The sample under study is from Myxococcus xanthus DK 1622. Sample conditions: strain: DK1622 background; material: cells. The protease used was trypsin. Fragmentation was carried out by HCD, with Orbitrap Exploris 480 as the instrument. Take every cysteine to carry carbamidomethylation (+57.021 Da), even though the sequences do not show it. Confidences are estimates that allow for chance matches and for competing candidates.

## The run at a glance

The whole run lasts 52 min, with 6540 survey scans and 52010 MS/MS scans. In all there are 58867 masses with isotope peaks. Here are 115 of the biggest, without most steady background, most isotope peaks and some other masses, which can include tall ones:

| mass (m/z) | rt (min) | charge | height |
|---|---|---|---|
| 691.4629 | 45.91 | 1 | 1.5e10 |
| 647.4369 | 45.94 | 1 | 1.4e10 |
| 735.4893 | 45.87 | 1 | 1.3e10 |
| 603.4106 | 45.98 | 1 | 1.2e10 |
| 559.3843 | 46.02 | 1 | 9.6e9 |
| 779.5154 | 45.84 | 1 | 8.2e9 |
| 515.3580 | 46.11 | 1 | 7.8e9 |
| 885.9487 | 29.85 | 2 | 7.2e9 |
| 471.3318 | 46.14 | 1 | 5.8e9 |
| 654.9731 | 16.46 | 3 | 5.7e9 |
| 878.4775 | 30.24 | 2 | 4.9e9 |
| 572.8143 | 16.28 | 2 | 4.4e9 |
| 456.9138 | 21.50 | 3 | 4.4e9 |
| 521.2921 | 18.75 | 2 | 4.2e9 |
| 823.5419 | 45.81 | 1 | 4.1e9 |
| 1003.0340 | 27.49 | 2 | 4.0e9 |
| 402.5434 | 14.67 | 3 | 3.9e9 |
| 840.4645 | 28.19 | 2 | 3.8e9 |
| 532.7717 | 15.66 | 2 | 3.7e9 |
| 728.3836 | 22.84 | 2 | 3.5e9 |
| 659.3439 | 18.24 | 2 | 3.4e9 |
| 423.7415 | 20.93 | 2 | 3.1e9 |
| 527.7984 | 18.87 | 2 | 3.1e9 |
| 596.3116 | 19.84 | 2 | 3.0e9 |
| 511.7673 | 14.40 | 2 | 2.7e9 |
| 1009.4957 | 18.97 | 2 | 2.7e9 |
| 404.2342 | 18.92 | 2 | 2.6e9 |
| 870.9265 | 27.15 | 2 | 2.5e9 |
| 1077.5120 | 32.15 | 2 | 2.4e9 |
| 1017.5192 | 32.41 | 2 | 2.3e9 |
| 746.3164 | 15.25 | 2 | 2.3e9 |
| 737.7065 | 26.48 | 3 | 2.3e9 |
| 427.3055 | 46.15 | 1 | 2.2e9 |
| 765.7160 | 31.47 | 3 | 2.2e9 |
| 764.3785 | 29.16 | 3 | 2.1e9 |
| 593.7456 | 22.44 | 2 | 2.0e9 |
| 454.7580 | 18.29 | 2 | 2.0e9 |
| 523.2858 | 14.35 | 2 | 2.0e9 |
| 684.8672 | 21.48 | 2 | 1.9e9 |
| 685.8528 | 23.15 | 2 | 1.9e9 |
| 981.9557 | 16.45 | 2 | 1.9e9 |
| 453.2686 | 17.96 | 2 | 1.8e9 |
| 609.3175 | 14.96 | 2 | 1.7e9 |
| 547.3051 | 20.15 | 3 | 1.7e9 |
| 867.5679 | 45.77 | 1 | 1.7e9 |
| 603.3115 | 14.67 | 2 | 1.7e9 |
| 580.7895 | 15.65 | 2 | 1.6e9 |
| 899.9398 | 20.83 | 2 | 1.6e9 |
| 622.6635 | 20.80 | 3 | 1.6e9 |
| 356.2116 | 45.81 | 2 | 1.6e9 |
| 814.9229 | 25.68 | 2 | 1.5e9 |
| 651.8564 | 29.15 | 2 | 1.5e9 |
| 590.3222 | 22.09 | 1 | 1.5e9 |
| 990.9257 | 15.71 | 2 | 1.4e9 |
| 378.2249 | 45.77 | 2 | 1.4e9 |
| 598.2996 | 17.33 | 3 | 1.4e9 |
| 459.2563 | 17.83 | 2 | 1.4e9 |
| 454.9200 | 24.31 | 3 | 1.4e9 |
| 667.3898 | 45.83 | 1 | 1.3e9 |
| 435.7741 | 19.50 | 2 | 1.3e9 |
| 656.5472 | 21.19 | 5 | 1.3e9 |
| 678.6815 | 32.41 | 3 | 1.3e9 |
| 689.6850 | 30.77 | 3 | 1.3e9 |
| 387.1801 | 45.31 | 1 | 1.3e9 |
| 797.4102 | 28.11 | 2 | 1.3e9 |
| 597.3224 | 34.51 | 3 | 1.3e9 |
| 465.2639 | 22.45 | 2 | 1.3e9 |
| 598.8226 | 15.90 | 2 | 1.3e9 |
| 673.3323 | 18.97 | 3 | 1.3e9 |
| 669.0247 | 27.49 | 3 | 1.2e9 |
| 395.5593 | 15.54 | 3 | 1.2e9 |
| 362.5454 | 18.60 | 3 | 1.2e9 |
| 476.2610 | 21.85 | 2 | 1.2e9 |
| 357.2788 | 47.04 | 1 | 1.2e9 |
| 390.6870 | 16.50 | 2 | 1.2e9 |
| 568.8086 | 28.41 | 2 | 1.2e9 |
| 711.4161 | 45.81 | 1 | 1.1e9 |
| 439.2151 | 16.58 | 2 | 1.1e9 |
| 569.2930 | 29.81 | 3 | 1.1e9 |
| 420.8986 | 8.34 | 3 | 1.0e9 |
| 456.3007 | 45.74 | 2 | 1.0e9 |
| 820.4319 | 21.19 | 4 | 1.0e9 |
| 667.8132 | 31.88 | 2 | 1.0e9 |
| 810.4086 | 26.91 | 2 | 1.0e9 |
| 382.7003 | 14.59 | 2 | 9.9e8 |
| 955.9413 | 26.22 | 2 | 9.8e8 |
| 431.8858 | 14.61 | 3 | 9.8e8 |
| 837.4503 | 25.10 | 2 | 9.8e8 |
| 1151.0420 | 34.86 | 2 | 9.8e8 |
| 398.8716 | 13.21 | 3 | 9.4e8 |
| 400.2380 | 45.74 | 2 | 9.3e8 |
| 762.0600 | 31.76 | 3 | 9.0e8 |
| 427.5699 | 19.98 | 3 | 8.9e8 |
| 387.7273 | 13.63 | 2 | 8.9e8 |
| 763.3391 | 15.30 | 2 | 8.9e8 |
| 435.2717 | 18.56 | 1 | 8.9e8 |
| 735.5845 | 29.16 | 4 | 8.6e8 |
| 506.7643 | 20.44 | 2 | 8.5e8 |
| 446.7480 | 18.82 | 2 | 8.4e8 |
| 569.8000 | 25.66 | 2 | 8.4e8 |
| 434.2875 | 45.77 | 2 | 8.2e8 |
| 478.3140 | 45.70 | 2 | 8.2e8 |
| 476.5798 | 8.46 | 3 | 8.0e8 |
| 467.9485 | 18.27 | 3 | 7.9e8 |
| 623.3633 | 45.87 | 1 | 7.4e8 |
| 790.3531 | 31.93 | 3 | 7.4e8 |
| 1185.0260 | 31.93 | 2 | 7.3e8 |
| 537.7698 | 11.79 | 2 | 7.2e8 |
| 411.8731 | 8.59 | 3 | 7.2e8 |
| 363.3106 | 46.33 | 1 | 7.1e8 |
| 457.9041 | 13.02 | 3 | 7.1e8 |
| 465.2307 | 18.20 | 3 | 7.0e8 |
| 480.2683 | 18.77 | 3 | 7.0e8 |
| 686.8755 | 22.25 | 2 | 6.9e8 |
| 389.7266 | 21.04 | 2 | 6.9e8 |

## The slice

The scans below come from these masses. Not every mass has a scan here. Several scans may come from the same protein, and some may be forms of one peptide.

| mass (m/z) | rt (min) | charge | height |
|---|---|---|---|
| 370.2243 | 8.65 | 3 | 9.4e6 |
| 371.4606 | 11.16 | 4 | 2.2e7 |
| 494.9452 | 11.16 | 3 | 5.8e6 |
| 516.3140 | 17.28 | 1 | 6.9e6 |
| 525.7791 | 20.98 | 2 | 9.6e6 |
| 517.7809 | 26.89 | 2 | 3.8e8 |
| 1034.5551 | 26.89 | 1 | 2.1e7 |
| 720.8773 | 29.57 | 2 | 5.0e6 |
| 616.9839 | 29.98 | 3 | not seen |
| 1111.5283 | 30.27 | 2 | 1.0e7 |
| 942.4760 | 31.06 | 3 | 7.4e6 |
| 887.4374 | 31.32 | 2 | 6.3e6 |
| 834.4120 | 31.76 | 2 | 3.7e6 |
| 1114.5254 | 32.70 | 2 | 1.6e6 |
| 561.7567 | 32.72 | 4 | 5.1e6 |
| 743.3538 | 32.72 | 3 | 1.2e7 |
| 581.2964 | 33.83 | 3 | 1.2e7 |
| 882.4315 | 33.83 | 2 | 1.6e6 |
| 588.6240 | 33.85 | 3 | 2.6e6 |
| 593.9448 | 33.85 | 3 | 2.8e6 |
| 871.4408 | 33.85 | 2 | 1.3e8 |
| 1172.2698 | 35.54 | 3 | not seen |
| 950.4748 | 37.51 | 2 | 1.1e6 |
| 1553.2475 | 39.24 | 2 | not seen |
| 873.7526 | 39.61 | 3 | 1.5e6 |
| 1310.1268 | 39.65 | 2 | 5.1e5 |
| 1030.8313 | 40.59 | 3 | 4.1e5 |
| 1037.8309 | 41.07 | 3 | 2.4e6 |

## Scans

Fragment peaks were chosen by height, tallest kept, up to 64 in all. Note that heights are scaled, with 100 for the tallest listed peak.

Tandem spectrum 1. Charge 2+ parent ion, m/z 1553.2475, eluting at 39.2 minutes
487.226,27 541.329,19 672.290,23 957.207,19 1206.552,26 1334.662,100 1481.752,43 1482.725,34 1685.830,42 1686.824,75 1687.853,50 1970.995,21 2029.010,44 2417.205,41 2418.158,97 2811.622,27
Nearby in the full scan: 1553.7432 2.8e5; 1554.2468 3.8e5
What it could be:
- ATIANM(ox)APEYGATIGFFPVDEESLNYLR - low, 60%
- other - low, 40%
Protein: Aconitate hydratase (acnA, Q1DCK3), if the peptide is right
Identified fragments: 1334.662: y11, 1481.752: y12 +F, 1685.830: y14 +GF, 1970.995: y17 +ATI, 2417.205: y21, 1206.552: b12, 1686.824: y14 iso1

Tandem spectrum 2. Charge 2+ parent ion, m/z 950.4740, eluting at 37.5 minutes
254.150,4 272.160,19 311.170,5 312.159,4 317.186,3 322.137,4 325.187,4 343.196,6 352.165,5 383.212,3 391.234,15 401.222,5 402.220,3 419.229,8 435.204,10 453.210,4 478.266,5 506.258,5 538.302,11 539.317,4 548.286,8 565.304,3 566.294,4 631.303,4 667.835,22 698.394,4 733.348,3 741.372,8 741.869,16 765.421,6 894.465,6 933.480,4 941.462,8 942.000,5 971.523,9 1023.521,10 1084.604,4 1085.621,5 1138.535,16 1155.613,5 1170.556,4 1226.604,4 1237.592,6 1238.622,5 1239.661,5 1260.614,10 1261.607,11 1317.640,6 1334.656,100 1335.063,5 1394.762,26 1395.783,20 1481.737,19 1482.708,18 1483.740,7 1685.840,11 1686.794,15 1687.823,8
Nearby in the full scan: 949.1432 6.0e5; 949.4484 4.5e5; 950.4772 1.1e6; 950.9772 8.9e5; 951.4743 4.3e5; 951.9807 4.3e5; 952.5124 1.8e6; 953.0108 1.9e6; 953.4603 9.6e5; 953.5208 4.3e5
What it could be:
- TIGFFPVDEESLNYLR - very high, 99%
Protein: Aconitate hydratase (acnA, Q1DCK3)
Identified fragments: 565.304: y4, 765.421: y6 +SL, 894.465: y7 +E, 1023.521: y8 +E, 1138.535: y9 +D, 1237.592: y10 +V, 1334.656: y11 +P, 667.835: y11++, 1481.737: y12 +F, 741.372: y12++, 1685.840: y14 +GF, 272.160: b3 +TIG, 419.229: b4 +F, 566.294: b5 +F, 254.150: b3-H2O, 401.222: b4-H2O, 548.286: b5-H2O, 1317.640: b12-H2O, 391.234: a4, 538.302: a5, 941.462: prec-H2O++, 352.165: internal GFF

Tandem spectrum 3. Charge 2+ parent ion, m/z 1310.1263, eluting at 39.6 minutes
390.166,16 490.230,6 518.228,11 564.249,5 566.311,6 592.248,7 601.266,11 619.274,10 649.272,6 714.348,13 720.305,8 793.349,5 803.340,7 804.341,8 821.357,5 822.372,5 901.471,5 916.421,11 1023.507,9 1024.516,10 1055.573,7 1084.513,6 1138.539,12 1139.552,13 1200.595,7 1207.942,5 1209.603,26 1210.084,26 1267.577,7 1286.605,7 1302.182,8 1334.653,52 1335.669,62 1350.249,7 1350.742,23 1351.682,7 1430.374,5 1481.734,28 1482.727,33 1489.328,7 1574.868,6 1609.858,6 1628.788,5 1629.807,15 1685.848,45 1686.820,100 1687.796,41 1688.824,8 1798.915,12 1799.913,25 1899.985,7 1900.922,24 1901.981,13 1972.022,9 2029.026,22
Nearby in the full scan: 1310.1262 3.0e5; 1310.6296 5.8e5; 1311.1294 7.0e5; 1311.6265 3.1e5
Relative to scan 2, this peptide measures about 719.30 Da heavier. Shared peaks include that scan's y8, y11 and y14. Shifted by that mass: that scan's b4 to 1138.539 (b11 here).
What it could be:
- MAPEYGATIGFFPVDEESLNYLR - high, 90%
Protein: Aconitate hydratase (acnA, Q1DCK3)
Identified fragments: 1023.507: y8, 1334.653: y11 +PVD, 1628.788: y13 +FF, 1685.848: y14 +G, 1798.915: y15 +I, 1899.985: y16 +T, 592.248: b5, 649.272: b6 +G, 720.305: b7 +A, 821.357: b8 +T, 1138.539: b11 +IGF, 1481.734: b14 +FPV, 1200.595: y21-NH3++, 803.340: b8-H2O, 916.421: b9-H2O, 1267.577: b12-H2O, 390.166: internal PEY, 518.228: internal PEYGA, 619.274: internal PEYGAT, 1024.516: y8 iso1, 1139.552: b11 iso1, 1482.727: b14 iso1, 1799.913: y15 iso1

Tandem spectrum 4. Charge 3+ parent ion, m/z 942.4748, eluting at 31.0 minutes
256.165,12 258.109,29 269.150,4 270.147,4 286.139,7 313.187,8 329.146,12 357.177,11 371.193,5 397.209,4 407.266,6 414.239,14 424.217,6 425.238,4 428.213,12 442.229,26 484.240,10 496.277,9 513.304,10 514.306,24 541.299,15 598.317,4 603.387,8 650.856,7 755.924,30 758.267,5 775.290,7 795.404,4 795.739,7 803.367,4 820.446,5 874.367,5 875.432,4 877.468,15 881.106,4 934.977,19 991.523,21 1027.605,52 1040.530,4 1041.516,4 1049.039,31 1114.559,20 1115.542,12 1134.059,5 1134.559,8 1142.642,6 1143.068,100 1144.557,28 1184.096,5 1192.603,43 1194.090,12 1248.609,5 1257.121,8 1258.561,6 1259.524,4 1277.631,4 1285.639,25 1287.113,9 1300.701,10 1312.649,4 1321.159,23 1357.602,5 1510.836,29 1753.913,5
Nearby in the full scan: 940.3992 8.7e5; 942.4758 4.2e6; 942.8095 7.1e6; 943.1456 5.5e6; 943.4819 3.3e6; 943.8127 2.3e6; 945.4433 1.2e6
What it could be:
- ALAGEVGMDLDNEPLGTDPNGRPVFLK - very high, 99%
Protein: Aconitate hydratase (acnA, Q1DCK3)
Identified fragments: 407.266: y3 +FLK, 603.387: y5 +PV, 1027.605: y9, 514.306: y9++, 1142.642: y10 +D, 1300.701: y12 +GT, 650.856: y12++, 1510.836: y14 +PL, 755.924: y14++, 820.446: y15++ +E, 1753.913: y16 +N, 877.468: y16++, 934.977: y17++ +D, 991.523: y18++ +L, 1049.039: y19++ +D, 1114.559: y20++ +M, 1143.068: y21++ +G, 1192.603: y22++ +V, 1257.121: y23++ +E, 1285.639: y24++ +G, 1321.159: y25++ +A, 881.106: y25+++, 256.165: b3 +ALA, 313.187: b4 +G, 442.229: b5 +E, 541.299: b6 +V, 598.317: b7 +G, 1040.530: y19-NH3++, 1134.059: y21-H2O++, 1134.559: y21-NH3++, 1184.096: y22-NH3++, 1248.609: y23-NH3++, 1312.649: y25-NH3++, 424.217: b5-H2O, 414.239: a5, 513.304: a6, 258.109: internal AGE, 286.139: internal GEV, 357.177: internal AGEV, 371.193: internal LAGE, 397.209: internal EPLG, 484.240: internal PLGTD

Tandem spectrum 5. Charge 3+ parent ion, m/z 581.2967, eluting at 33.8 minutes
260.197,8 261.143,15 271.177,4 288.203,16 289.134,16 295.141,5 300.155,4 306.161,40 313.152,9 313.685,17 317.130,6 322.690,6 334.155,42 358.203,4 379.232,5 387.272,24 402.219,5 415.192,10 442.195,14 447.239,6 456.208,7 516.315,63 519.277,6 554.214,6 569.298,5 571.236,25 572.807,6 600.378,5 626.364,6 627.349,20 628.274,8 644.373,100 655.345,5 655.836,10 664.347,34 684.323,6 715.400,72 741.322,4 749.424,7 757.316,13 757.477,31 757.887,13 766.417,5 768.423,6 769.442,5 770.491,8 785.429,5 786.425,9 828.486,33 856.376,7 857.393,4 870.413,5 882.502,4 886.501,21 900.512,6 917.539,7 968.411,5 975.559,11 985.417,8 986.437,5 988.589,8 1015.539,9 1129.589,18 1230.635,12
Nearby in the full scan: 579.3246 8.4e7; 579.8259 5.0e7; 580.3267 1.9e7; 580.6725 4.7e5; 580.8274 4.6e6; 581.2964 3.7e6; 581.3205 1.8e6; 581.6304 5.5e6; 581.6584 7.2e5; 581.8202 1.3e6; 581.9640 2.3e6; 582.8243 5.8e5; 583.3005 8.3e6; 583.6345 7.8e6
What it could be:
- DIWPTNEEIQEVIR - very high, 99%
Protein: Aconitate hydratase (acnA, Q1DCK3)
Identified fragments: 288.203: y2 +IR, 387.272: y3 +V, 516.315: y4 +E, 644.373: y5 +Q, 322.690: y5++, 379.232: y6++ +I, 886.501: y7 +E, 1015.539: y8 +E, 1129.589: y9 +N, 1230.635: y10 +T, 664.347: y11++ +P, 856.376: b7, 271.177: y2-NH3, 626.364: y5-H2O, 627.349: y5-NH3, 313.685: y5-H2O++, 655.345: y11-H2O++, 655.836: y11-NH3++, 295.141: internal PTN-H2O, 313.152: internal PTN, 442.195: internal PTNE, 571.236: internal PTNEE, 684.323: internal PTNEEI
Likely interfering peptide: WFLPVSGDLK (2+), giving 260.197: y2, 334.155: b2, 447.239: b3, 519.277: y5, 715.400: y7, 828.486: y8

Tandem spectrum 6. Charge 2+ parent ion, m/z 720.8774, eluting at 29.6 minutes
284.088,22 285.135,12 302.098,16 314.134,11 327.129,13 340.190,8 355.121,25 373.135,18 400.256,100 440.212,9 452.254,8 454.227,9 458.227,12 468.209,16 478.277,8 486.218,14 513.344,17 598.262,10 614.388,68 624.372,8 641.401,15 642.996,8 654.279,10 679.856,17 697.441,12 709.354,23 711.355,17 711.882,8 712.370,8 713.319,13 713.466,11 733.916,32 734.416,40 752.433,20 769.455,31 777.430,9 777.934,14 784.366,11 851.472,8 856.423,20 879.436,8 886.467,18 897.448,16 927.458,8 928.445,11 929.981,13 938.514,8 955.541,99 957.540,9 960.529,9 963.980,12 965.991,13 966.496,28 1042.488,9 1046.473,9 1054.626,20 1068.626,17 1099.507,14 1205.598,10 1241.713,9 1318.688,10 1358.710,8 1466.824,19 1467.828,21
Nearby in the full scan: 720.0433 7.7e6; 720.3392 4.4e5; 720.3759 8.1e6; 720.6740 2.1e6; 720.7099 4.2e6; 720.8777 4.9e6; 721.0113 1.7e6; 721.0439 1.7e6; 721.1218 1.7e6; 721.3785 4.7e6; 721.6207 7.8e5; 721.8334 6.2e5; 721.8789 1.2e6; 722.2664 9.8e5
What it could be:
- EGDALWQQLPVGK - very high, 99%
Protein: Aconitate hydratase (acnA, Q1DCK3)
Identified fragments: 400.256: y4, 513.344: y5 +L, 641.401: y6 +Q, 769.455: y7 +Q, 955.541: y8 +W, 478.277: y8++, 1068.626: y9 +L, 302.098: b3 +EGD, 373.135: b4 +A, 486.218: b5 +L, 624.372: y6-NH3, 752.433: y7-NH3, 938.514: y8-NH3, 284.088: b3-H2O, 355.121: b4-H2O, 468.209: b5-H2O, 654.279: b6-H2O, 458.227: a5, 711.882: prec-H2O++, 712.370: prec-NH3++

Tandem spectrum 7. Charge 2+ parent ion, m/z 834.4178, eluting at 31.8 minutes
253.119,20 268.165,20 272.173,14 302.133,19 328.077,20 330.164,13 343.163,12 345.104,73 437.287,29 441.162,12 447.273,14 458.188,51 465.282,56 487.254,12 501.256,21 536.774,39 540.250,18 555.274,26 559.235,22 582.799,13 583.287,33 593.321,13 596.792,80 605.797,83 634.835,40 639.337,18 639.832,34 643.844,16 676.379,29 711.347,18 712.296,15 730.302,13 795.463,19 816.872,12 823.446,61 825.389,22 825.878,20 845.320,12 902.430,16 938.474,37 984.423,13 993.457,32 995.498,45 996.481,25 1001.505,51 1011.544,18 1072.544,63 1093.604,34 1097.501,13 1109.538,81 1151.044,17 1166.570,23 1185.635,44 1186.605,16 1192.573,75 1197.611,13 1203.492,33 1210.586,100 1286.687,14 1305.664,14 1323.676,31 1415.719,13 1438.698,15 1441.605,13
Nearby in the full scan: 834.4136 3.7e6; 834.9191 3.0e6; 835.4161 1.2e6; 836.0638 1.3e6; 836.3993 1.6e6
What it could be:
- FTGRPDDLVALTEAY - very high, 99%
Protein: Aconitate hydratase (acnA, Q1DCK3)
Identified fragments: 253.119: y2 +AY, 1109.538: y10, 902.430: b8, 1001.505: b9 +V, 501.256: b9++, 1072.544: b10 +A, 536.774: b10++, 1185.635: b11 +L, 593.321: b11++, 1286.687: b12 +T, 643.844: b12++, 1415.719: b13 +E, 634.835: b12-H2O++, 302.133: internal TEA

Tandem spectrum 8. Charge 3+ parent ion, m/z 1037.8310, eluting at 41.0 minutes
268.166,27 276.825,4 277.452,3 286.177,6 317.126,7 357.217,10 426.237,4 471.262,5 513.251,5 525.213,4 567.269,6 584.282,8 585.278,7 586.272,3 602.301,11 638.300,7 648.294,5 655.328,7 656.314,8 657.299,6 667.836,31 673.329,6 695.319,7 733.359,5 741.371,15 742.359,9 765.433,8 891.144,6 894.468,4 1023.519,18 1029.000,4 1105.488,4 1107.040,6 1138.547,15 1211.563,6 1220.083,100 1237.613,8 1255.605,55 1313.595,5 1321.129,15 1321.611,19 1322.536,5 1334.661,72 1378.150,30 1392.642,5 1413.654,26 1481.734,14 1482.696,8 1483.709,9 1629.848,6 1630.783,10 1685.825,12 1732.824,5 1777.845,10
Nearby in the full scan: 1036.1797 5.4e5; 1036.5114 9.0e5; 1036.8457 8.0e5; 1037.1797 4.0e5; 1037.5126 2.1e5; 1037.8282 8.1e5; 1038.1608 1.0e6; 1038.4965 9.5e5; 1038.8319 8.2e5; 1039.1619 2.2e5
Compared with scan 3, the neutral mass is about 492.23 Da heavier. Shared peaks include scan 3's y8, y11 and y14. Moved by the same mass: that scan's b8 to 1313.595 (b13 here), b11 to 1630.783 (b16 here).
What it could be:
- ATIANMAPEYGATIGFFPVDEESLNYLR, carrying a sodium ion in place of a proton (+21.982 Da) at an undetermined site - high, 90%
Protein: Aconitate hydratase (acnA, Q1DCK3)
Identified fragments: 765.433: y6, 894.468: y7 +E, 1023.519: y8 +E, 1138.547: y9 +D, 1237.613: y10 +V, 1334.661: y11 +P, 667.836: y11++, 1481.734: y12 +F, 741.371: y12++, 1685.825: y14 +GF, 1220.083: y21++, 1255.605: y22++ +A, 1321.129: y23++ +M, 1378.150: y24++ +N, 1413.654: y25++ +A, 286.177: b3 +ATI, 357.217: b4 +A, 471.262: b5 +N, 602.301: b6 +M, 673.329: b7 +A, 1313.595: b13, 1483.709: b15 +IG, 1630.783: b16 +F, 1777.845: b17 +F, 1211.563: y21-NH3++, 268.166: b3-H2O, 584.282: b6-H2O, 585.278: b6-NH3, 655.328: b7-H2O, 656.314: b7-NH3

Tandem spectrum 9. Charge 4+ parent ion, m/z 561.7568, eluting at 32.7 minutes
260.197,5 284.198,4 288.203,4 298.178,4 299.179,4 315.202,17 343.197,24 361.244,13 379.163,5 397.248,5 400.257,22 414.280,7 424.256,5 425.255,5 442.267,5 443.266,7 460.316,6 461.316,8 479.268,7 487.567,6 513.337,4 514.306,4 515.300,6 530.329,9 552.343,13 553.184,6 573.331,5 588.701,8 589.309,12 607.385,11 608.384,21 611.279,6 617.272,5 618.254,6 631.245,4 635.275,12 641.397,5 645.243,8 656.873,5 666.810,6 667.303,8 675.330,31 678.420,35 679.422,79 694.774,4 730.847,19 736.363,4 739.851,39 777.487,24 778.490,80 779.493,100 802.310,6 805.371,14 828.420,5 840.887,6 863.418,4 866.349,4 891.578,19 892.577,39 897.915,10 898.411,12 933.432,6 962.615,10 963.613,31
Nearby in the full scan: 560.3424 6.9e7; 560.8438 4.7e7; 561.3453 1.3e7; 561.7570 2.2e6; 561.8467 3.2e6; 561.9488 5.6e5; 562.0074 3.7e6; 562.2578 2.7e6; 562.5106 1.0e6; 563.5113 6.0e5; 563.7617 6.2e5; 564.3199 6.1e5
What it could be:
- SQYANAMEGDALWQQLPVGK with a calcium ion in place of two protons (+37.947 Da) (unlocalised) - low, 40%
- other - low, 60%
Protein: Aconitate hydratase (acnA, Q1DCK3), if the peptide is right
Identified fragments: 400.257: y4, 513.337: y5 +L, 641.397: y6 +Q, 675.330: y12++, 739.851: y13++ +E, 805.371: y14++ +M, 840.887: y15++ +A, 897.915: y16++ +N, 933.432: y17++ +A, 379.163: b3 +SQY, 635.275: b6 +ANA, 666.810: y12-NH3++, 730.847: y13-H2O++, 617.272: b6-H2O, 618.254: b6-NH3, 898.411: y16++ iso1

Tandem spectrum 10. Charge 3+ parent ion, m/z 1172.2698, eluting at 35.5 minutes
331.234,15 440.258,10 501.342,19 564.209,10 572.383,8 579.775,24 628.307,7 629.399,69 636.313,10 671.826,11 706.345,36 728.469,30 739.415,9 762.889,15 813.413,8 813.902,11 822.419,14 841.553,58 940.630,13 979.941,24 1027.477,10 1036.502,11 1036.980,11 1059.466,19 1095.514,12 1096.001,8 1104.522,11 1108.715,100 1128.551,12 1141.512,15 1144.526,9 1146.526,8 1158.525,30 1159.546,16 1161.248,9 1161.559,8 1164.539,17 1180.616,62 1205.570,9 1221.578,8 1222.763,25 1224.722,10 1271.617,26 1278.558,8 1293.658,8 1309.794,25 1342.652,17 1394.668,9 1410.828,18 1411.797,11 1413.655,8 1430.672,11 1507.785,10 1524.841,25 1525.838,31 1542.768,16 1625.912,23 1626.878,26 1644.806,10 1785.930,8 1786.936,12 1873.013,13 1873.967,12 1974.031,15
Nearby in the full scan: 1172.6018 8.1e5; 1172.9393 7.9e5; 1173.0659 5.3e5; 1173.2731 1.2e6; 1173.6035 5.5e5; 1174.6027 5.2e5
What it could be:
- (pyro)-QSYQM(ox)GHGAVVIASITSCTNTSNPAVLVGAGILAK - high, 90%
Protein: Aconitate hydratase (acnA, Q1DCK3)
Identified fragments: 331.234: y3 +LAK, 501.342: y5 +GI, 572.383: y6 +A, 629.399: y7 +G, 728.469: y8 +V, 841.553: y9 +L, 940.630: y10 +V, 1108.715: y12 +PA, 1222.763: y13 +N, 1309.794: y14 +S, 1410.828: y15 +T, 1625.912: y17 +TN, 1785.930: y18 +C, 1873.013: y19 +S, 1974.031: y20 +T, 1786.936: y18 iso1

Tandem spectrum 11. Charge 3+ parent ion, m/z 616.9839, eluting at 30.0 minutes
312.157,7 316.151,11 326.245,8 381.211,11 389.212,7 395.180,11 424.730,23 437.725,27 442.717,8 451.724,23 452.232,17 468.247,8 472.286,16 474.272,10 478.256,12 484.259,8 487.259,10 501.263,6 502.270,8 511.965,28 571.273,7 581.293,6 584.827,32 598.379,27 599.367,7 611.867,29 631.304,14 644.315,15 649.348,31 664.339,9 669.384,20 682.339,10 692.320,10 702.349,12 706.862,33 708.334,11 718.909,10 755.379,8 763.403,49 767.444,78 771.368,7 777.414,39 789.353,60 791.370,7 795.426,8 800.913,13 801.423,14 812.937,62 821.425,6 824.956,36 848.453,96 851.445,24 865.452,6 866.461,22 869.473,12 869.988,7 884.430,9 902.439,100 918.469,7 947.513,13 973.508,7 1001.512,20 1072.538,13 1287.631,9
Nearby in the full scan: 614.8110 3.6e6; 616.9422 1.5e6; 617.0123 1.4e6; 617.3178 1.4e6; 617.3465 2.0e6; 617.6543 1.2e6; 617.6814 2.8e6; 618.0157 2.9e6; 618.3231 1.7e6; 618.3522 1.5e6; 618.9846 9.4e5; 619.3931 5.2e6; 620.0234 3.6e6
Against scan 7, the neutral mass is about 181.11 Da heavier. Recurring here: scan 7's b8, b9, b9++ and b10.
What it could be:
- FTGRPDDLVALT(-h2o)EAYAK - moderate, 75%
- other - very low, 25%
Protein: Aconitate hydratase (acnA, Q1DCK3), if the peptide is right
Identified fragments: 381.211: y3 +YAK, 581.293: y5 +EA, 664.339: y6 +T(-h2o), 777.414: y7 +L, 389.212: y7++, 848.453: y8 +A, 424.730: y8++, 947.513: y9 +V, 474.272: y9++, 800.913: y15++, 851.445: y16++ +T, 789.353: b7, 395.180: b7++, 902.439: b8 +L, 451.724: b8++, 1001.512: b9 +V, 501.263: b9++, 1072.538: b10 +A, 763.403: y14-H2O++, 884.430: b8-H2O, 442.717: b8-H2O++, 973.508: a9

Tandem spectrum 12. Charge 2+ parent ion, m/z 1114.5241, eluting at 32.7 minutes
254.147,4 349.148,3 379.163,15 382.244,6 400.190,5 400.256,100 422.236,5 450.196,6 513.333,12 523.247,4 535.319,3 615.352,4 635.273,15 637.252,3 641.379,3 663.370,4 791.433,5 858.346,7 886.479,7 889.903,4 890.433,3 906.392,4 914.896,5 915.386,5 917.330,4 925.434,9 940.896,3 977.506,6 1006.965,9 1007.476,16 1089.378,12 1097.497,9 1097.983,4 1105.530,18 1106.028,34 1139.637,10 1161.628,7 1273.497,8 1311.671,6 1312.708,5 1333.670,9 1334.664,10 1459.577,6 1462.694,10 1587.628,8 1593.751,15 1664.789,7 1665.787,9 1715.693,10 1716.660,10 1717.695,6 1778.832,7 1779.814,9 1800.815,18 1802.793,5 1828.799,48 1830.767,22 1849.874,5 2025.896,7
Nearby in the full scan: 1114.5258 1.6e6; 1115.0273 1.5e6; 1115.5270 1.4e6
Compared with scan 6, the neutral mass is about 787.29 Da heavier. Recurring here: that scan's y4 and y5. Moved by the same mass: scan 6's b3 to 1089.378 (b10 here), b5 to 1273.497 (b12 here).
What it could be:
- SQYANAMEGDALWQQLPVGK and a sodium ion in place of a proton (+21.982 Da), position not fixed by the fragments - high, 90%
Protein: Aconitate hydratase (acnA, Q1DCK3)
Identified fragments: 400.256: y4, 513.333: y5 +L, 1139.637: y10, 1311.671: y12 +GD, 1462.694: y13 +E(na), 1593.751: y14 +M, 1664.789: y15 +A, 1778.832: y16 +N, 889.903: y16++, 1849.874: y17 +A, 925.434: y17++, 1006.965: y18++ +Y, 379.163: b3 +SQY, 450.196: b4 +A, 635.273: b6 +NA, 917.330: b8 +ME(na), 1089.378: b10 +GD, 1273.497: b12 +AL, 1459.577: b13 +W, 1587.628: b14 +Q, 1715.693: b15 +Q, 1828.799: b16 +L, 382.244: y4-H2O, 254.147: internal PVG, 349.148: internal YAN, 1665.787: y15 iso1

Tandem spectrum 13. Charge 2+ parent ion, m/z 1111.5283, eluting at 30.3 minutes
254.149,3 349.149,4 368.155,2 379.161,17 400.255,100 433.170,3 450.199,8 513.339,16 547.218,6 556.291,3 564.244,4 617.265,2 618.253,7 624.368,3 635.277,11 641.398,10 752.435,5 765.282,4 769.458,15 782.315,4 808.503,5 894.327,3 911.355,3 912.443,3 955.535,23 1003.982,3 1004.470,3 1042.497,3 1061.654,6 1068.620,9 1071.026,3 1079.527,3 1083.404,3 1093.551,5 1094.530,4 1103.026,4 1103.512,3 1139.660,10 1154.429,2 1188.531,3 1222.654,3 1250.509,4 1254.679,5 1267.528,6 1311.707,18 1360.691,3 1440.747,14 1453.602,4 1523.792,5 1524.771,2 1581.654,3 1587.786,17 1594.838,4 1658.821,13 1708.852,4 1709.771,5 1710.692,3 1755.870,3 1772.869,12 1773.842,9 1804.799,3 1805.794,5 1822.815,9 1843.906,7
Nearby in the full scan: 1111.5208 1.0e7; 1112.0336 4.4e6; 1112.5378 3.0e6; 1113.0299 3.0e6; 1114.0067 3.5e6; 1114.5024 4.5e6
Against scan 12, the neutral mass is about 5.99 Da lighter. The peaks in common include that scan's b3, b4, b6, y4, y5 and y10. Shifted by that mass: that scan's b8 to 911.355, b10 to 1083.404, b12 to 1267.528, b13 to 1453.602, b14 to 1581.654.
What it could be:
- SQYANAM(ox)EGDALWQQLPVGK - very high, 99%
Protein: Aconitate hydratase (acnA, Q1DCK3)
Identified fragments: 400.255: y4, 513.339: y5 +L, 641.398: y6 +Q, 769.458: y7 +Q, 955.535: y8 +W, 1068.620: y9 +L, 1139.660: y10 +A, 1254.679: y11 +D, 1311.707: y12 +G, 1440.747: y13 +E, 1587.786: y14 +M(ox), 1658.821: y15 +A, 1772.869: y16 +N, 1843.906: y17 +A, 1003.982: y18++ +Y, 379.161: b3 +SQY, 450.199: b4 +A, 564.244: b5 +N, 635.277: b6 +A, 782.315: b7 +M(ox), 911.355: b8 +E, 1083.404: b10 +GD, 1154.429: b11 +A, 1267.528: b12 +L, 1453.602: b13 +W, 1581.654: b14 +Q, 1822.815: b16 +QL, 624.368: y6-NH3, 752.435: y7-NH3, 1523.792: y14-CH4SO, 433.170: b4-NH3, 547.218: b5-NH3, 617.265: b6-H2O, 618.253: b6-NH3, 765.282: b7-NH3, 894.327: b8-NH3, 1250.509: b12-NH3, 1804.799: b16-H2O, 1805.794: b16-NH3, 1079.527: prec-CH4SO++, 1103.026: prec-NH3++, 254.149: internal PVG, 349.149: internal YAN, 556.291: internal LWQQ

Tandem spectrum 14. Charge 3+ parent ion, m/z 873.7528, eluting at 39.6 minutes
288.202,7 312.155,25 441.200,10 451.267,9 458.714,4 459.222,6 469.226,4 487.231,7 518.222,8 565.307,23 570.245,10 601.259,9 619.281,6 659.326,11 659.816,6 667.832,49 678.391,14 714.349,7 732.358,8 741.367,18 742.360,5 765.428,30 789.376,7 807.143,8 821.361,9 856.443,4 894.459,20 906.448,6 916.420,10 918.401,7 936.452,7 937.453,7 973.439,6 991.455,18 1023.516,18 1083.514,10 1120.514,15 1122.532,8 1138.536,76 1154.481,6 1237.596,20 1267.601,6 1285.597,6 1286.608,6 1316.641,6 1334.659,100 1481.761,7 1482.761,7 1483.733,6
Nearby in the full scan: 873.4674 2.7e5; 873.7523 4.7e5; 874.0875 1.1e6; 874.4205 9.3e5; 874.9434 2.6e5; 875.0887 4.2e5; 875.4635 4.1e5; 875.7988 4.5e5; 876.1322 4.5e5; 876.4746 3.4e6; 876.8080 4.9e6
The same neutral mass as scan 3, at another charge and at about the same time. Recurring here: scan 3's b8, b11, y8 and y11.
What it could be:
- MAPEYGATIGFFPVDEESLNYLR - very high, 99%
Protein: Aconitate hydratase (acnA, Q1DCK3)
Identified fragments: 288.202: y2 +LR, 451.267: y3 +Y, 565.307: y4 +N, 678.391: y5 +L, 765.428: y6 +S, 894.459: y7 +E, 1023.516: y8 +E, 1237.596: y10 +VD, 1334.659: y11 +P, 667.832: y11++, 741.367: y12++ +F, 821.361: b8, 991.455: b10 +IG, 1138.536: b11 +F, 1285.597: b12 +F, 1316.641: y11-H2O, 659.326: y11-NH3++, 732.358: y12-H2O++, 916.420: b9-H2O, 973.439: b10-H2O, 1120.514: b11-H2O, 1267.601: b12-H2O, 312.155: internal PVD, 441.200: internal PVDE, 459.222: internal FPVD, 518.222: internal PEYGA, 570.245: internal PVDEE, 1286.608: b12 iso1

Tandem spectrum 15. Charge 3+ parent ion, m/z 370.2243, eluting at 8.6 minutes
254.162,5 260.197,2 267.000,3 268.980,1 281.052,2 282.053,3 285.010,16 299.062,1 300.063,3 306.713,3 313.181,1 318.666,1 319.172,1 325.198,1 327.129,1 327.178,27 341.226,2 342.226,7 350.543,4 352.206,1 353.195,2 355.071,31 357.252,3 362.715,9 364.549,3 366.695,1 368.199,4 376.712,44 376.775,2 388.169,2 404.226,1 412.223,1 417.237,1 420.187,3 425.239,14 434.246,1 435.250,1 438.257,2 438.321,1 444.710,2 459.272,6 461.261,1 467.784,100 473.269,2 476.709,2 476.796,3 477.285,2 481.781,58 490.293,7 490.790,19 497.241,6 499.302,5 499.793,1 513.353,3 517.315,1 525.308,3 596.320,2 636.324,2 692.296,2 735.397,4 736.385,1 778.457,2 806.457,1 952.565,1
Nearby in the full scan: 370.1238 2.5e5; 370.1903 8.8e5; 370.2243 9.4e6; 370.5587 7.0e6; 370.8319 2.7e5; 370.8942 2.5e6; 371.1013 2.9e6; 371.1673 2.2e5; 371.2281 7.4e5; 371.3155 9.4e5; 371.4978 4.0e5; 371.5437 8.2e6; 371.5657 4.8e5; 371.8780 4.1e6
What it could be:
- RPQDRVPLK - very high, 99%
Protein: Aconitate hydratase (acnA, Q1DCK3)
Identified fragments: 260.197: y2 +LK, 357.252: y3 +P, 306.713: y5++ +RV, 952.565: y8 +PQD, 254.162: b2 +RP, 327.178: b5++ +QDR, 376.712: b6++ +V, 425.239: b7++ +P, 481.781: b8++ +L, 636.324: b5-NH3, 318.666: b5-NH3++, 735.397: b6-NH3, 368.199: b6-NH3++, 473.269: b8-NH3++, 364.549: prec-NH3+++, 596.320: internal PQDRV

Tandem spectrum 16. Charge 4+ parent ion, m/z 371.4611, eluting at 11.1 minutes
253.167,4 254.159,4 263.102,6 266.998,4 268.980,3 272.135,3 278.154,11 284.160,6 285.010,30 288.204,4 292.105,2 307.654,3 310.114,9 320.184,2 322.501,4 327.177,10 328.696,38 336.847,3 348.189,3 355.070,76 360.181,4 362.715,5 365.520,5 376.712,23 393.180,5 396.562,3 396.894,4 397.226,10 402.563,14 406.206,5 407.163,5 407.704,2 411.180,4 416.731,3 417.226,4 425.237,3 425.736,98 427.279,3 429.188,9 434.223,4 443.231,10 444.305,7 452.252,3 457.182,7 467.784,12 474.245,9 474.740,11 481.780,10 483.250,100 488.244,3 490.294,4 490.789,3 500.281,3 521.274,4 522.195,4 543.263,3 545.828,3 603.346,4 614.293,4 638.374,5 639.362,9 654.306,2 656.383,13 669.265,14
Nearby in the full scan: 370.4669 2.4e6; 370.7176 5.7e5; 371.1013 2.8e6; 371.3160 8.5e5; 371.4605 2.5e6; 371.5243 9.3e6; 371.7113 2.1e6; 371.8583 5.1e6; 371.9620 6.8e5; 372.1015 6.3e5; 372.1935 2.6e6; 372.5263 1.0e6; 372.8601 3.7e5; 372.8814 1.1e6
Against scan 15, this peptide measures about 374.16 Da heavier. Recurring here: that scan's b2, b5++, b6++, b7++ and b8++.
What it could be:
- RPQDRVPLKDMK - high, 90%
Protein: Aconitate hydratase (acnA, Q1DCK3)
Identified fragments: 278.154: y2 +MK, 393.180: y3 +D, 521.274: y4 +K, 254.159: b2 +RP, 327.177: b5++ +QDR, 376.712: b6++ +V, 425.237: b7++ +P, 481.780: b8++ +L, 545.828: b9++ +K, 603.346: b10++ +D, 402.563: b10+++
Likely interfering peptide: FDGHPDLRR (3+), giving 263.102: b2, 444.305: y3, 457.182: b4, 656.383: y5, 669.265: b6

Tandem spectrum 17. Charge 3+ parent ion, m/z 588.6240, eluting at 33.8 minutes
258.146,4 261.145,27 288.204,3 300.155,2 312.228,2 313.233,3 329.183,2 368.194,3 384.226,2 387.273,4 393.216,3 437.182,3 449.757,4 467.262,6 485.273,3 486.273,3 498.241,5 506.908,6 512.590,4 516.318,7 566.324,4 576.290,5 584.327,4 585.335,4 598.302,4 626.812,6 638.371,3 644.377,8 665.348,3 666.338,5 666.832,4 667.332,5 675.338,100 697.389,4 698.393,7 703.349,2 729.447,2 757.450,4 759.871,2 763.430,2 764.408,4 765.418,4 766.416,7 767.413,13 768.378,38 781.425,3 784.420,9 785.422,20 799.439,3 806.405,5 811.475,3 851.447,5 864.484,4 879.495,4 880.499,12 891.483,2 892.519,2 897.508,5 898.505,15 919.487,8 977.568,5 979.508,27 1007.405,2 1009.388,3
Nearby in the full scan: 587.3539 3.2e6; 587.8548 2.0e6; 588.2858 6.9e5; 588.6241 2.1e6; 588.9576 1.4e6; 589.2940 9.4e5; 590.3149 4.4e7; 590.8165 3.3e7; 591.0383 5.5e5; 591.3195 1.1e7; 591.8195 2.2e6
Against scan 5, this peptide measures about 21.98 Da heavier. Shared peaks include that scan's y2, y3, y4 and y5. Moved by the same mass, divided by the ion's charge: scan 5's y11++ to 675.338.
What it could be:
- DIWPTNEEIQEVIR plus a sodium ion in place of a proton (+21.982 Da), site not determined - high, 90%
Protein: Aconitate hydratase (acnA, Q1DCK3)
Identified fragments: 288.204: y2 +IR, 387.273: y3 +V, 516.318: y4 +E, 644.377: y5 +Q, 757.450: y6 +I, 576.290: y9++ +NE(na)E, 626.812: y10++ +T, 675.338: y11++ +P, 768.378: y12++ +W, 512.590: y12+++, 1007.405: b8, 666.338: y11-H2O++, 666.832: y11-NH3++, 759.871: y12-NH3++, 667.332: y11-NH3++ iso1

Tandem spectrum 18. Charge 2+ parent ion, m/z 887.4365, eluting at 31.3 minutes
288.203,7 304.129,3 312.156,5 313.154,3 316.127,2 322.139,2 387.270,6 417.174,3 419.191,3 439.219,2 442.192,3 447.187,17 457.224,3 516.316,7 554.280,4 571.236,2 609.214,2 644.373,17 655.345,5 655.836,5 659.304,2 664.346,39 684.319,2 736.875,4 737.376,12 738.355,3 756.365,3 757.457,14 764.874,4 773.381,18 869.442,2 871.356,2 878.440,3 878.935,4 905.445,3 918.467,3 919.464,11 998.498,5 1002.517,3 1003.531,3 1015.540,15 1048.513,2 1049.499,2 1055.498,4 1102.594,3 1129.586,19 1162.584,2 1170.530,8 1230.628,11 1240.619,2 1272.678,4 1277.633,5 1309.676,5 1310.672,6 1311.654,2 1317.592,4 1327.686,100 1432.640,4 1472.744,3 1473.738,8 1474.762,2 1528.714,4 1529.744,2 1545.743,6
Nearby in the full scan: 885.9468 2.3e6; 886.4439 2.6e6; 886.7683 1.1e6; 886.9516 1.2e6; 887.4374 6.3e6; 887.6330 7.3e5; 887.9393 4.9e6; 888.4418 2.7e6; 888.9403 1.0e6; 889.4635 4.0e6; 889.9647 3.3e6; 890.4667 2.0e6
Compared with scan 5, the neutral mass is about 31.99 Da heavier. The peaks in common include that scan's y2, y3, y4, y5, y8, y9, y10 and y11++.
What it could be:
- DIW(diox)PTNEEIQEVIR - high, 90%
Protein: Aconitate hydratase (acnA, Q1DCK3)
Identified fragments: 288.203: y2 +IR, 387.270: y3 +V, 516.316: y4 +E, 644.373: y5 +Q, 757.457: y6 +I, 1015.540: y8 +EE, 1129.586: y9 +N, 1230.628: y10 +T, 1327.686: y11 +P, 664.346: y11++, 1545.743: y12 +W(diox), 773.381: y12++, 447.187: b3 +DIW(diox), 1309.676: y11-H2O, 655.345: y11-H2O++, 655.836: y11-NH3++, 764.874: y12-NH3++, 419.191: a3, 316.127: internal W(diox)P, 417.174: internal W(diox)PT, 442.192: internal PTNE, 571.236: internal PTNEE, 684.319: internal PTNEEI, 1310.672: y11-H2O iso1

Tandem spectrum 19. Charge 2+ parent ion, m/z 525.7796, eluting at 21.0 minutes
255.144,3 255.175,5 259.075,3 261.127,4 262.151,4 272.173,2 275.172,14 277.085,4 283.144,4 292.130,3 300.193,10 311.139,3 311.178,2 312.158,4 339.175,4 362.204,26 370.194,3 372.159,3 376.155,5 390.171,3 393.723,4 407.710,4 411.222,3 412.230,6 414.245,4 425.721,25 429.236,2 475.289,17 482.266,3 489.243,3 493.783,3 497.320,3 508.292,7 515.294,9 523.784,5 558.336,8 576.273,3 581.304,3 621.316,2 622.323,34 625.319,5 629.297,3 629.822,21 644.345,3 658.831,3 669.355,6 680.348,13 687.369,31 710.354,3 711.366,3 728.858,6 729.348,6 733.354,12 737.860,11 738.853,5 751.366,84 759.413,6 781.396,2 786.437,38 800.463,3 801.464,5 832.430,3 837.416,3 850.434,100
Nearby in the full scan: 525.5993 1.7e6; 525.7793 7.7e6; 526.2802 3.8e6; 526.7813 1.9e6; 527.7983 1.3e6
What it could be:
- SLVEM(ox)LSAGK - very high, 99%
Protein: Aconitate hydratase (acnA, Q1DCK3)
Identified fragments: 275.172: y3 +AGK, 362.204: y4 +S, 475.289: y5 +L, 622.323: y6 +M(ox), 751.366: y7 +E, 850.434: y8 +V, 425.721: y8++, 482.266: y9++ +L, 300.193: b3 +SLV, 429.236: b4 +E, 576.273: b5 +M(ox), 687.369: y7-CH4SO, 733.354: y7-H2O, 786.437: y8-CH4SO, 832.430: y8-H2O, 393.723: y8-CH4SO++, 411.222: b4-H2O, 493.783: prec-CH4SO++, 259.075: internal EM(ox)-H2O, 261.127: internal M(ox)L, 277.085: internal EM(ox), 372.159: internal EM(ox)L-H2O, 376.155: internal VEM(ox), 390.171: internal EM(ox)L, 489.243: internal LVEM(ox)

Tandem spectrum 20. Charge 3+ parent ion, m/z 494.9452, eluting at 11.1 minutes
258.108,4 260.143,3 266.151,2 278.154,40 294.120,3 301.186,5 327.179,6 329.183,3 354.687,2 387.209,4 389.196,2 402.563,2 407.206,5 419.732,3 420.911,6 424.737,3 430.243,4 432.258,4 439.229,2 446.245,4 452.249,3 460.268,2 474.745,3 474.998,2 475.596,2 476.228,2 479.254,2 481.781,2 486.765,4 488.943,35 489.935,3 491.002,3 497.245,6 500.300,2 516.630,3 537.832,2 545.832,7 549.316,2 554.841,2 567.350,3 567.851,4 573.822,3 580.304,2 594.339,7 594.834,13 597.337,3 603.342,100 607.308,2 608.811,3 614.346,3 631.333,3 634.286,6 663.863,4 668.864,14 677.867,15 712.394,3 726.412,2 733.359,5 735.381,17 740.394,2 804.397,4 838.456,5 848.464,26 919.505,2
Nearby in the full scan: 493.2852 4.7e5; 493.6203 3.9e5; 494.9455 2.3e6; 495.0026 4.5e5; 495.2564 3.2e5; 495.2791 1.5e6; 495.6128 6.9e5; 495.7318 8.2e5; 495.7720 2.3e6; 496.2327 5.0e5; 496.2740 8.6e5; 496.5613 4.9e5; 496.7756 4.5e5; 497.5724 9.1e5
Same neutral mass as scan 16, at another charge and at about the same time. Shared peaks include scan 16's b5++, b8++, b9++, b10++ and y2.
What it could be:
- RPQDRVPLKDMK - very high, 99%
Protein: Aconitate hydratase (acnA, Q1DCK3)
Identified fragments: 278.154: y2 +MK, 663.863: y11++, 497.245: b4, 327.179: b5++ +R, 481.781: b8++ +VPL, 545.832: b9++ +K, 603.342: b10++ +D, 668.864: b11++ +M, 260.143: y2-H2O, 735.381: b6-NH3, 594.339: b10-H2O++, 594.834: b10-NH3++, 488.943: prec-H2O+++
Likely interfering peptide: DAAVM(ox)DAPGK (2+), giving 258.108: b3, 301.186: y3, 634.286: y6, 733.359: y7, 804.397: y8

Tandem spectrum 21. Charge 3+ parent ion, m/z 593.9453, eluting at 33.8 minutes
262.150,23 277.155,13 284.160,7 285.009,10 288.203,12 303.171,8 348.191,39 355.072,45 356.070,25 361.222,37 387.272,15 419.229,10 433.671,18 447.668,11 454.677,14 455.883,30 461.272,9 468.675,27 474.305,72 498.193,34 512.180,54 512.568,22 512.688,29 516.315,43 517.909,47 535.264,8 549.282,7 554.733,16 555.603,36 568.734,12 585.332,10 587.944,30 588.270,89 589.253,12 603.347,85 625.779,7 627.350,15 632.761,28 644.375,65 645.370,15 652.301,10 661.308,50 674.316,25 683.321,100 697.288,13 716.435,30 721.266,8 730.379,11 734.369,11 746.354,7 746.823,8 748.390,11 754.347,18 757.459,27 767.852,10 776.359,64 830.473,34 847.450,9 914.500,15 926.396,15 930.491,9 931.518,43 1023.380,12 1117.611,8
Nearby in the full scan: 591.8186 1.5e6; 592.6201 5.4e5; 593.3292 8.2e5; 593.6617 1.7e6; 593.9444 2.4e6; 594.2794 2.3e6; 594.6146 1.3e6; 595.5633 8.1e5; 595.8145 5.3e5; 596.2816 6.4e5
Against scan 5, this peptide measures about 37.95 Da heavier. The peaks in common include that scan's y2, y3, y4 and y5. Moved by the same mass, divided by the ion's charge: that scan's y11++ to 683.321.
What it could be:
- DIWPTNEEIQEVIR plus a calcium ion in place of two protons (+37.947 Da), site not determined - high, 90%
Protein: Aconitate hydratase (acnA, Q1DCK3)
Identified fragments: 288.203: y2 +IR, 387.272: y3 +V, 516.315: y4 +E, 644.375: y5 +Q, 757.459: y6 +I, 683.321: y11++, 455.883: y11+++, 776.359: y12++ +W, 517.909: y12+++, 555.603: y13+++ +I, 1023.380: b8, 627.350: y5-NH3, 674.316: y11-H2O++, 767.852: y12-NH3++, 587.944: prec-H2O+++, 588.270: prec-NH3+++

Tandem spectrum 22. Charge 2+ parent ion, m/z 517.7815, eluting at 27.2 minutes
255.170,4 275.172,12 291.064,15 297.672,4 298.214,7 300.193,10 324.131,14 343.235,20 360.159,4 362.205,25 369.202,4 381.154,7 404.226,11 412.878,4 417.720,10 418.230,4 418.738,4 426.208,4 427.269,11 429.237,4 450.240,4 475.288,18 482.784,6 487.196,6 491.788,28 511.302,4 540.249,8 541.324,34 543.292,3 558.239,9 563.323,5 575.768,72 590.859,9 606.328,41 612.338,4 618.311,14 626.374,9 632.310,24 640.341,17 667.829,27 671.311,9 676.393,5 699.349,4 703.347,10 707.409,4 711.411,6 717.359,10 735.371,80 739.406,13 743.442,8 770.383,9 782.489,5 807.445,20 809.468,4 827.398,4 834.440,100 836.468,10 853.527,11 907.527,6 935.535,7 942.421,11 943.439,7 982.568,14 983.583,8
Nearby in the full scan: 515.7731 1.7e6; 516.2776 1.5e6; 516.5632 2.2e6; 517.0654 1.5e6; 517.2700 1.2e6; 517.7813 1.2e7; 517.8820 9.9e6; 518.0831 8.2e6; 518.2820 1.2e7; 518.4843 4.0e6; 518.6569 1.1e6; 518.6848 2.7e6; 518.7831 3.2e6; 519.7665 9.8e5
Compared with scan 19, this peptide measures about 16.00 Da lighter. The peaks in common include that scan's b3, b4, y3, y4 and y5. Moved by the same mass, divided by the ion's charge: scan 19's y6 to 606.328, y7 to 735.371, y8 to 834.440, y8++ to 417.720.
What it could be:
- SLVEMLSAGK - very high, 99%
Protein: Aconitate hydratase (acnA, Q1DCK3)
Identified fragments: 275.172: y3 +AGK, 362.205: y4 +S, 475.288: y5 +L, 606.328: y6 +M, 735.371: y7 +E, 834.440: y8 +V, 417.720: y8++, 300.193: b3 +SLV, 429.237: b4 +E, 717.359: y7-H2O, 360.159: internal VEM
Likely interfering peptide: AHDYALVHQDIAAVVEASRPVPVK (5+), giving 324.131: b3, 343.235: y3, 487.196: b4, 671.311: b6, 770.383: b7, 782.489: y7, 853.527: y8, 982.568: y9

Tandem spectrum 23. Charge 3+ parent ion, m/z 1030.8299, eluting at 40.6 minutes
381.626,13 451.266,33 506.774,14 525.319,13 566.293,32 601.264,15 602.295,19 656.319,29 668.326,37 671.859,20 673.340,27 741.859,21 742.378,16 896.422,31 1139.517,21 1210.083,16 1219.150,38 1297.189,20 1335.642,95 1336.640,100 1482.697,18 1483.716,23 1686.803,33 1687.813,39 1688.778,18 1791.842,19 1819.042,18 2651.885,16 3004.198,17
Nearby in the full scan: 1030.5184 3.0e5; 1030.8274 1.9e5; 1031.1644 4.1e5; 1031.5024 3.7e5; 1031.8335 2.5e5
What it could be:
- ATIANMAPEYGATIGFFPVDEESLN(deam)YLR - high, 90%
Protein: Aconitate hydratase (acnA, Q1DCK3)
Identified fragments: 451.266: y3 +YLR, 566.293: y4 +N(deam), 1139.517: y9, 1335.642: y11 +PV, 668.326: y11++, 1482.697: y12 +F, 741.859: y12++, 1686.803: y14 +GF, 602.295: b6, 673.340: b7 +A, 1336.640: y11 iso1, 1687.813: y14 iso1

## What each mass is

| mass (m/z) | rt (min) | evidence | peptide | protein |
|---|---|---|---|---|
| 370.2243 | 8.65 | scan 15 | RPQDRVPLK | acnA |
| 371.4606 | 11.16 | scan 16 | RPQDRVPLKDMK | acnA |
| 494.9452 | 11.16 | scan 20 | RPQDRVPLKDMK | acnA |
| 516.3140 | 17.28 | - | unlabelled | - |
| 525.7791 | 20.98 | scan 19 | SLVEM(ox)LSAGK | acnA |
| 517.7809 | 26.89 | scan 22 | SLVEMLSAGK | acnA |
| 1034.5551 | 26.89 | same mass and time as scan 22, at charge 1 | SLVEMLSAGK | acnA |
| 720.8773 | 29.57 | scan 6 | EGDALWQQLPVGK | acnA |
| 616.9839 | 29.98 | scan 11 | FTGRPDDLVALT(-h2o)EAYAK (uncertain) | acnA, if the peptide is right |
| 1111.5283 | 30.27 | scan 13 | SQYANAM(ox)EGDALWQQLPVGK | acnA |
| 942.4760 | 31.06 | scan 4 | ALAGEVGMDLDNEPLGTDPNGRPVFLK | acnA |
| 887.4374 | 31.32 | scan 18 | DIW(diox)PTNEEIQEVIR | acnA |
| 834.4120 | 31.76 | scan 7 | FTGRPDDLVALTEAY | acnA |
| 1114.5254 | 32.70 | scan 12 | SQYANAMEGDALWQQLPVGK with a sodium ion in place of a proton (+21.982 Da) (unlocalised) | acnA |
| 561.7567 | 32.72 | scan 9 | SQYANAMEGDALWQQLPVGK and a calcium ion in place of two protons (+37.947 Da), position not fixed by the fragments (only a guess) | acnA, if the peptide is right |
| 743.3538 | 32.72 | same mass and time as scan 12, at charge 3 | SQYANAMEGDALWQQLPVGK with a sodium ion in place of a proton (+21.982 Da) (unlocalised) | acnA |
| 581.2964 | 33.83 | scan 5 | DIWPTNEEIQEVIR | acnA |
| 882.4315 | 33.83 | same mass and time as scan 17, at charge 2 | DIWPTNEEIQEVIR with a sodium ion in place of a proton (+21.982 Da) (unlocalised) | acnA |
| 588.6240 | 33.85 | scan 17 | DIWPTNEEIQEVIR with a sodium ion in place of a proton (+21.982 Da); the site is not settled | acnA |
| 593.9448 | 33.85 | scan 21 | DIWPTNEEIQEVIR and a calcium ion in place of two protons (+37.947 Da), position not fixed by the fragments | acnA |
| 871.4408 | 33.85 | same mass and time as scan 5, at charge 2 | DIWPTNEEIQEVIR | acnA |
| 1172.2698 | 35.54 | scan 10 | (pyro)-QSYQM(ox)GHGAVVIASITSCTNTSNPAVLVGAGILAK | acnA |
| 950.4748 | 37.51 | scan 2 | TIGFFPVDEESLNYLR | acnA |
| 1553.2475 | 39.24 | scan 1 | ATIANM(ox)APEYGATIGFFPVDEESLNYLR (uncertain) | acnA, if the peptide is right |
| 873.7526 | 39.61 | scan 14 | MAPEYGATIGFFPVDEESLNYLR | acnA |
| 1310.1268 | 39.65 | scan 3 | MAPEYGATIGFFPVDEESLNYLR | acnA |
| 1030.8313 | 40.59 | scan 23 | ATIANMAPEYGATIGFFPVDEESLN(deam)YLR | acnA |
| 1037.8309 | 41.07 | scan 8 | ATIANMAPEYGATIGFFPVDEESLNYLR + a sodium ion in place of a proton (+21.982 Da) (site open) | acnA |

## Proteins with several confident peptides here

- Scans 2, 3, 4, 5, 6, 7, 8, 10, 12, 13, 14, 15, 16, 17, 18, 19, 20, 21, 22 and 23: 12 peptides of Aconitate hydratase (acnA, Q1DCK3). These scans cover residues 295-337, 374-385, 391-400, 434-468, 575-615 and 625-644 of its 909 residues. Scans 1, 9 and 11 may belong here too.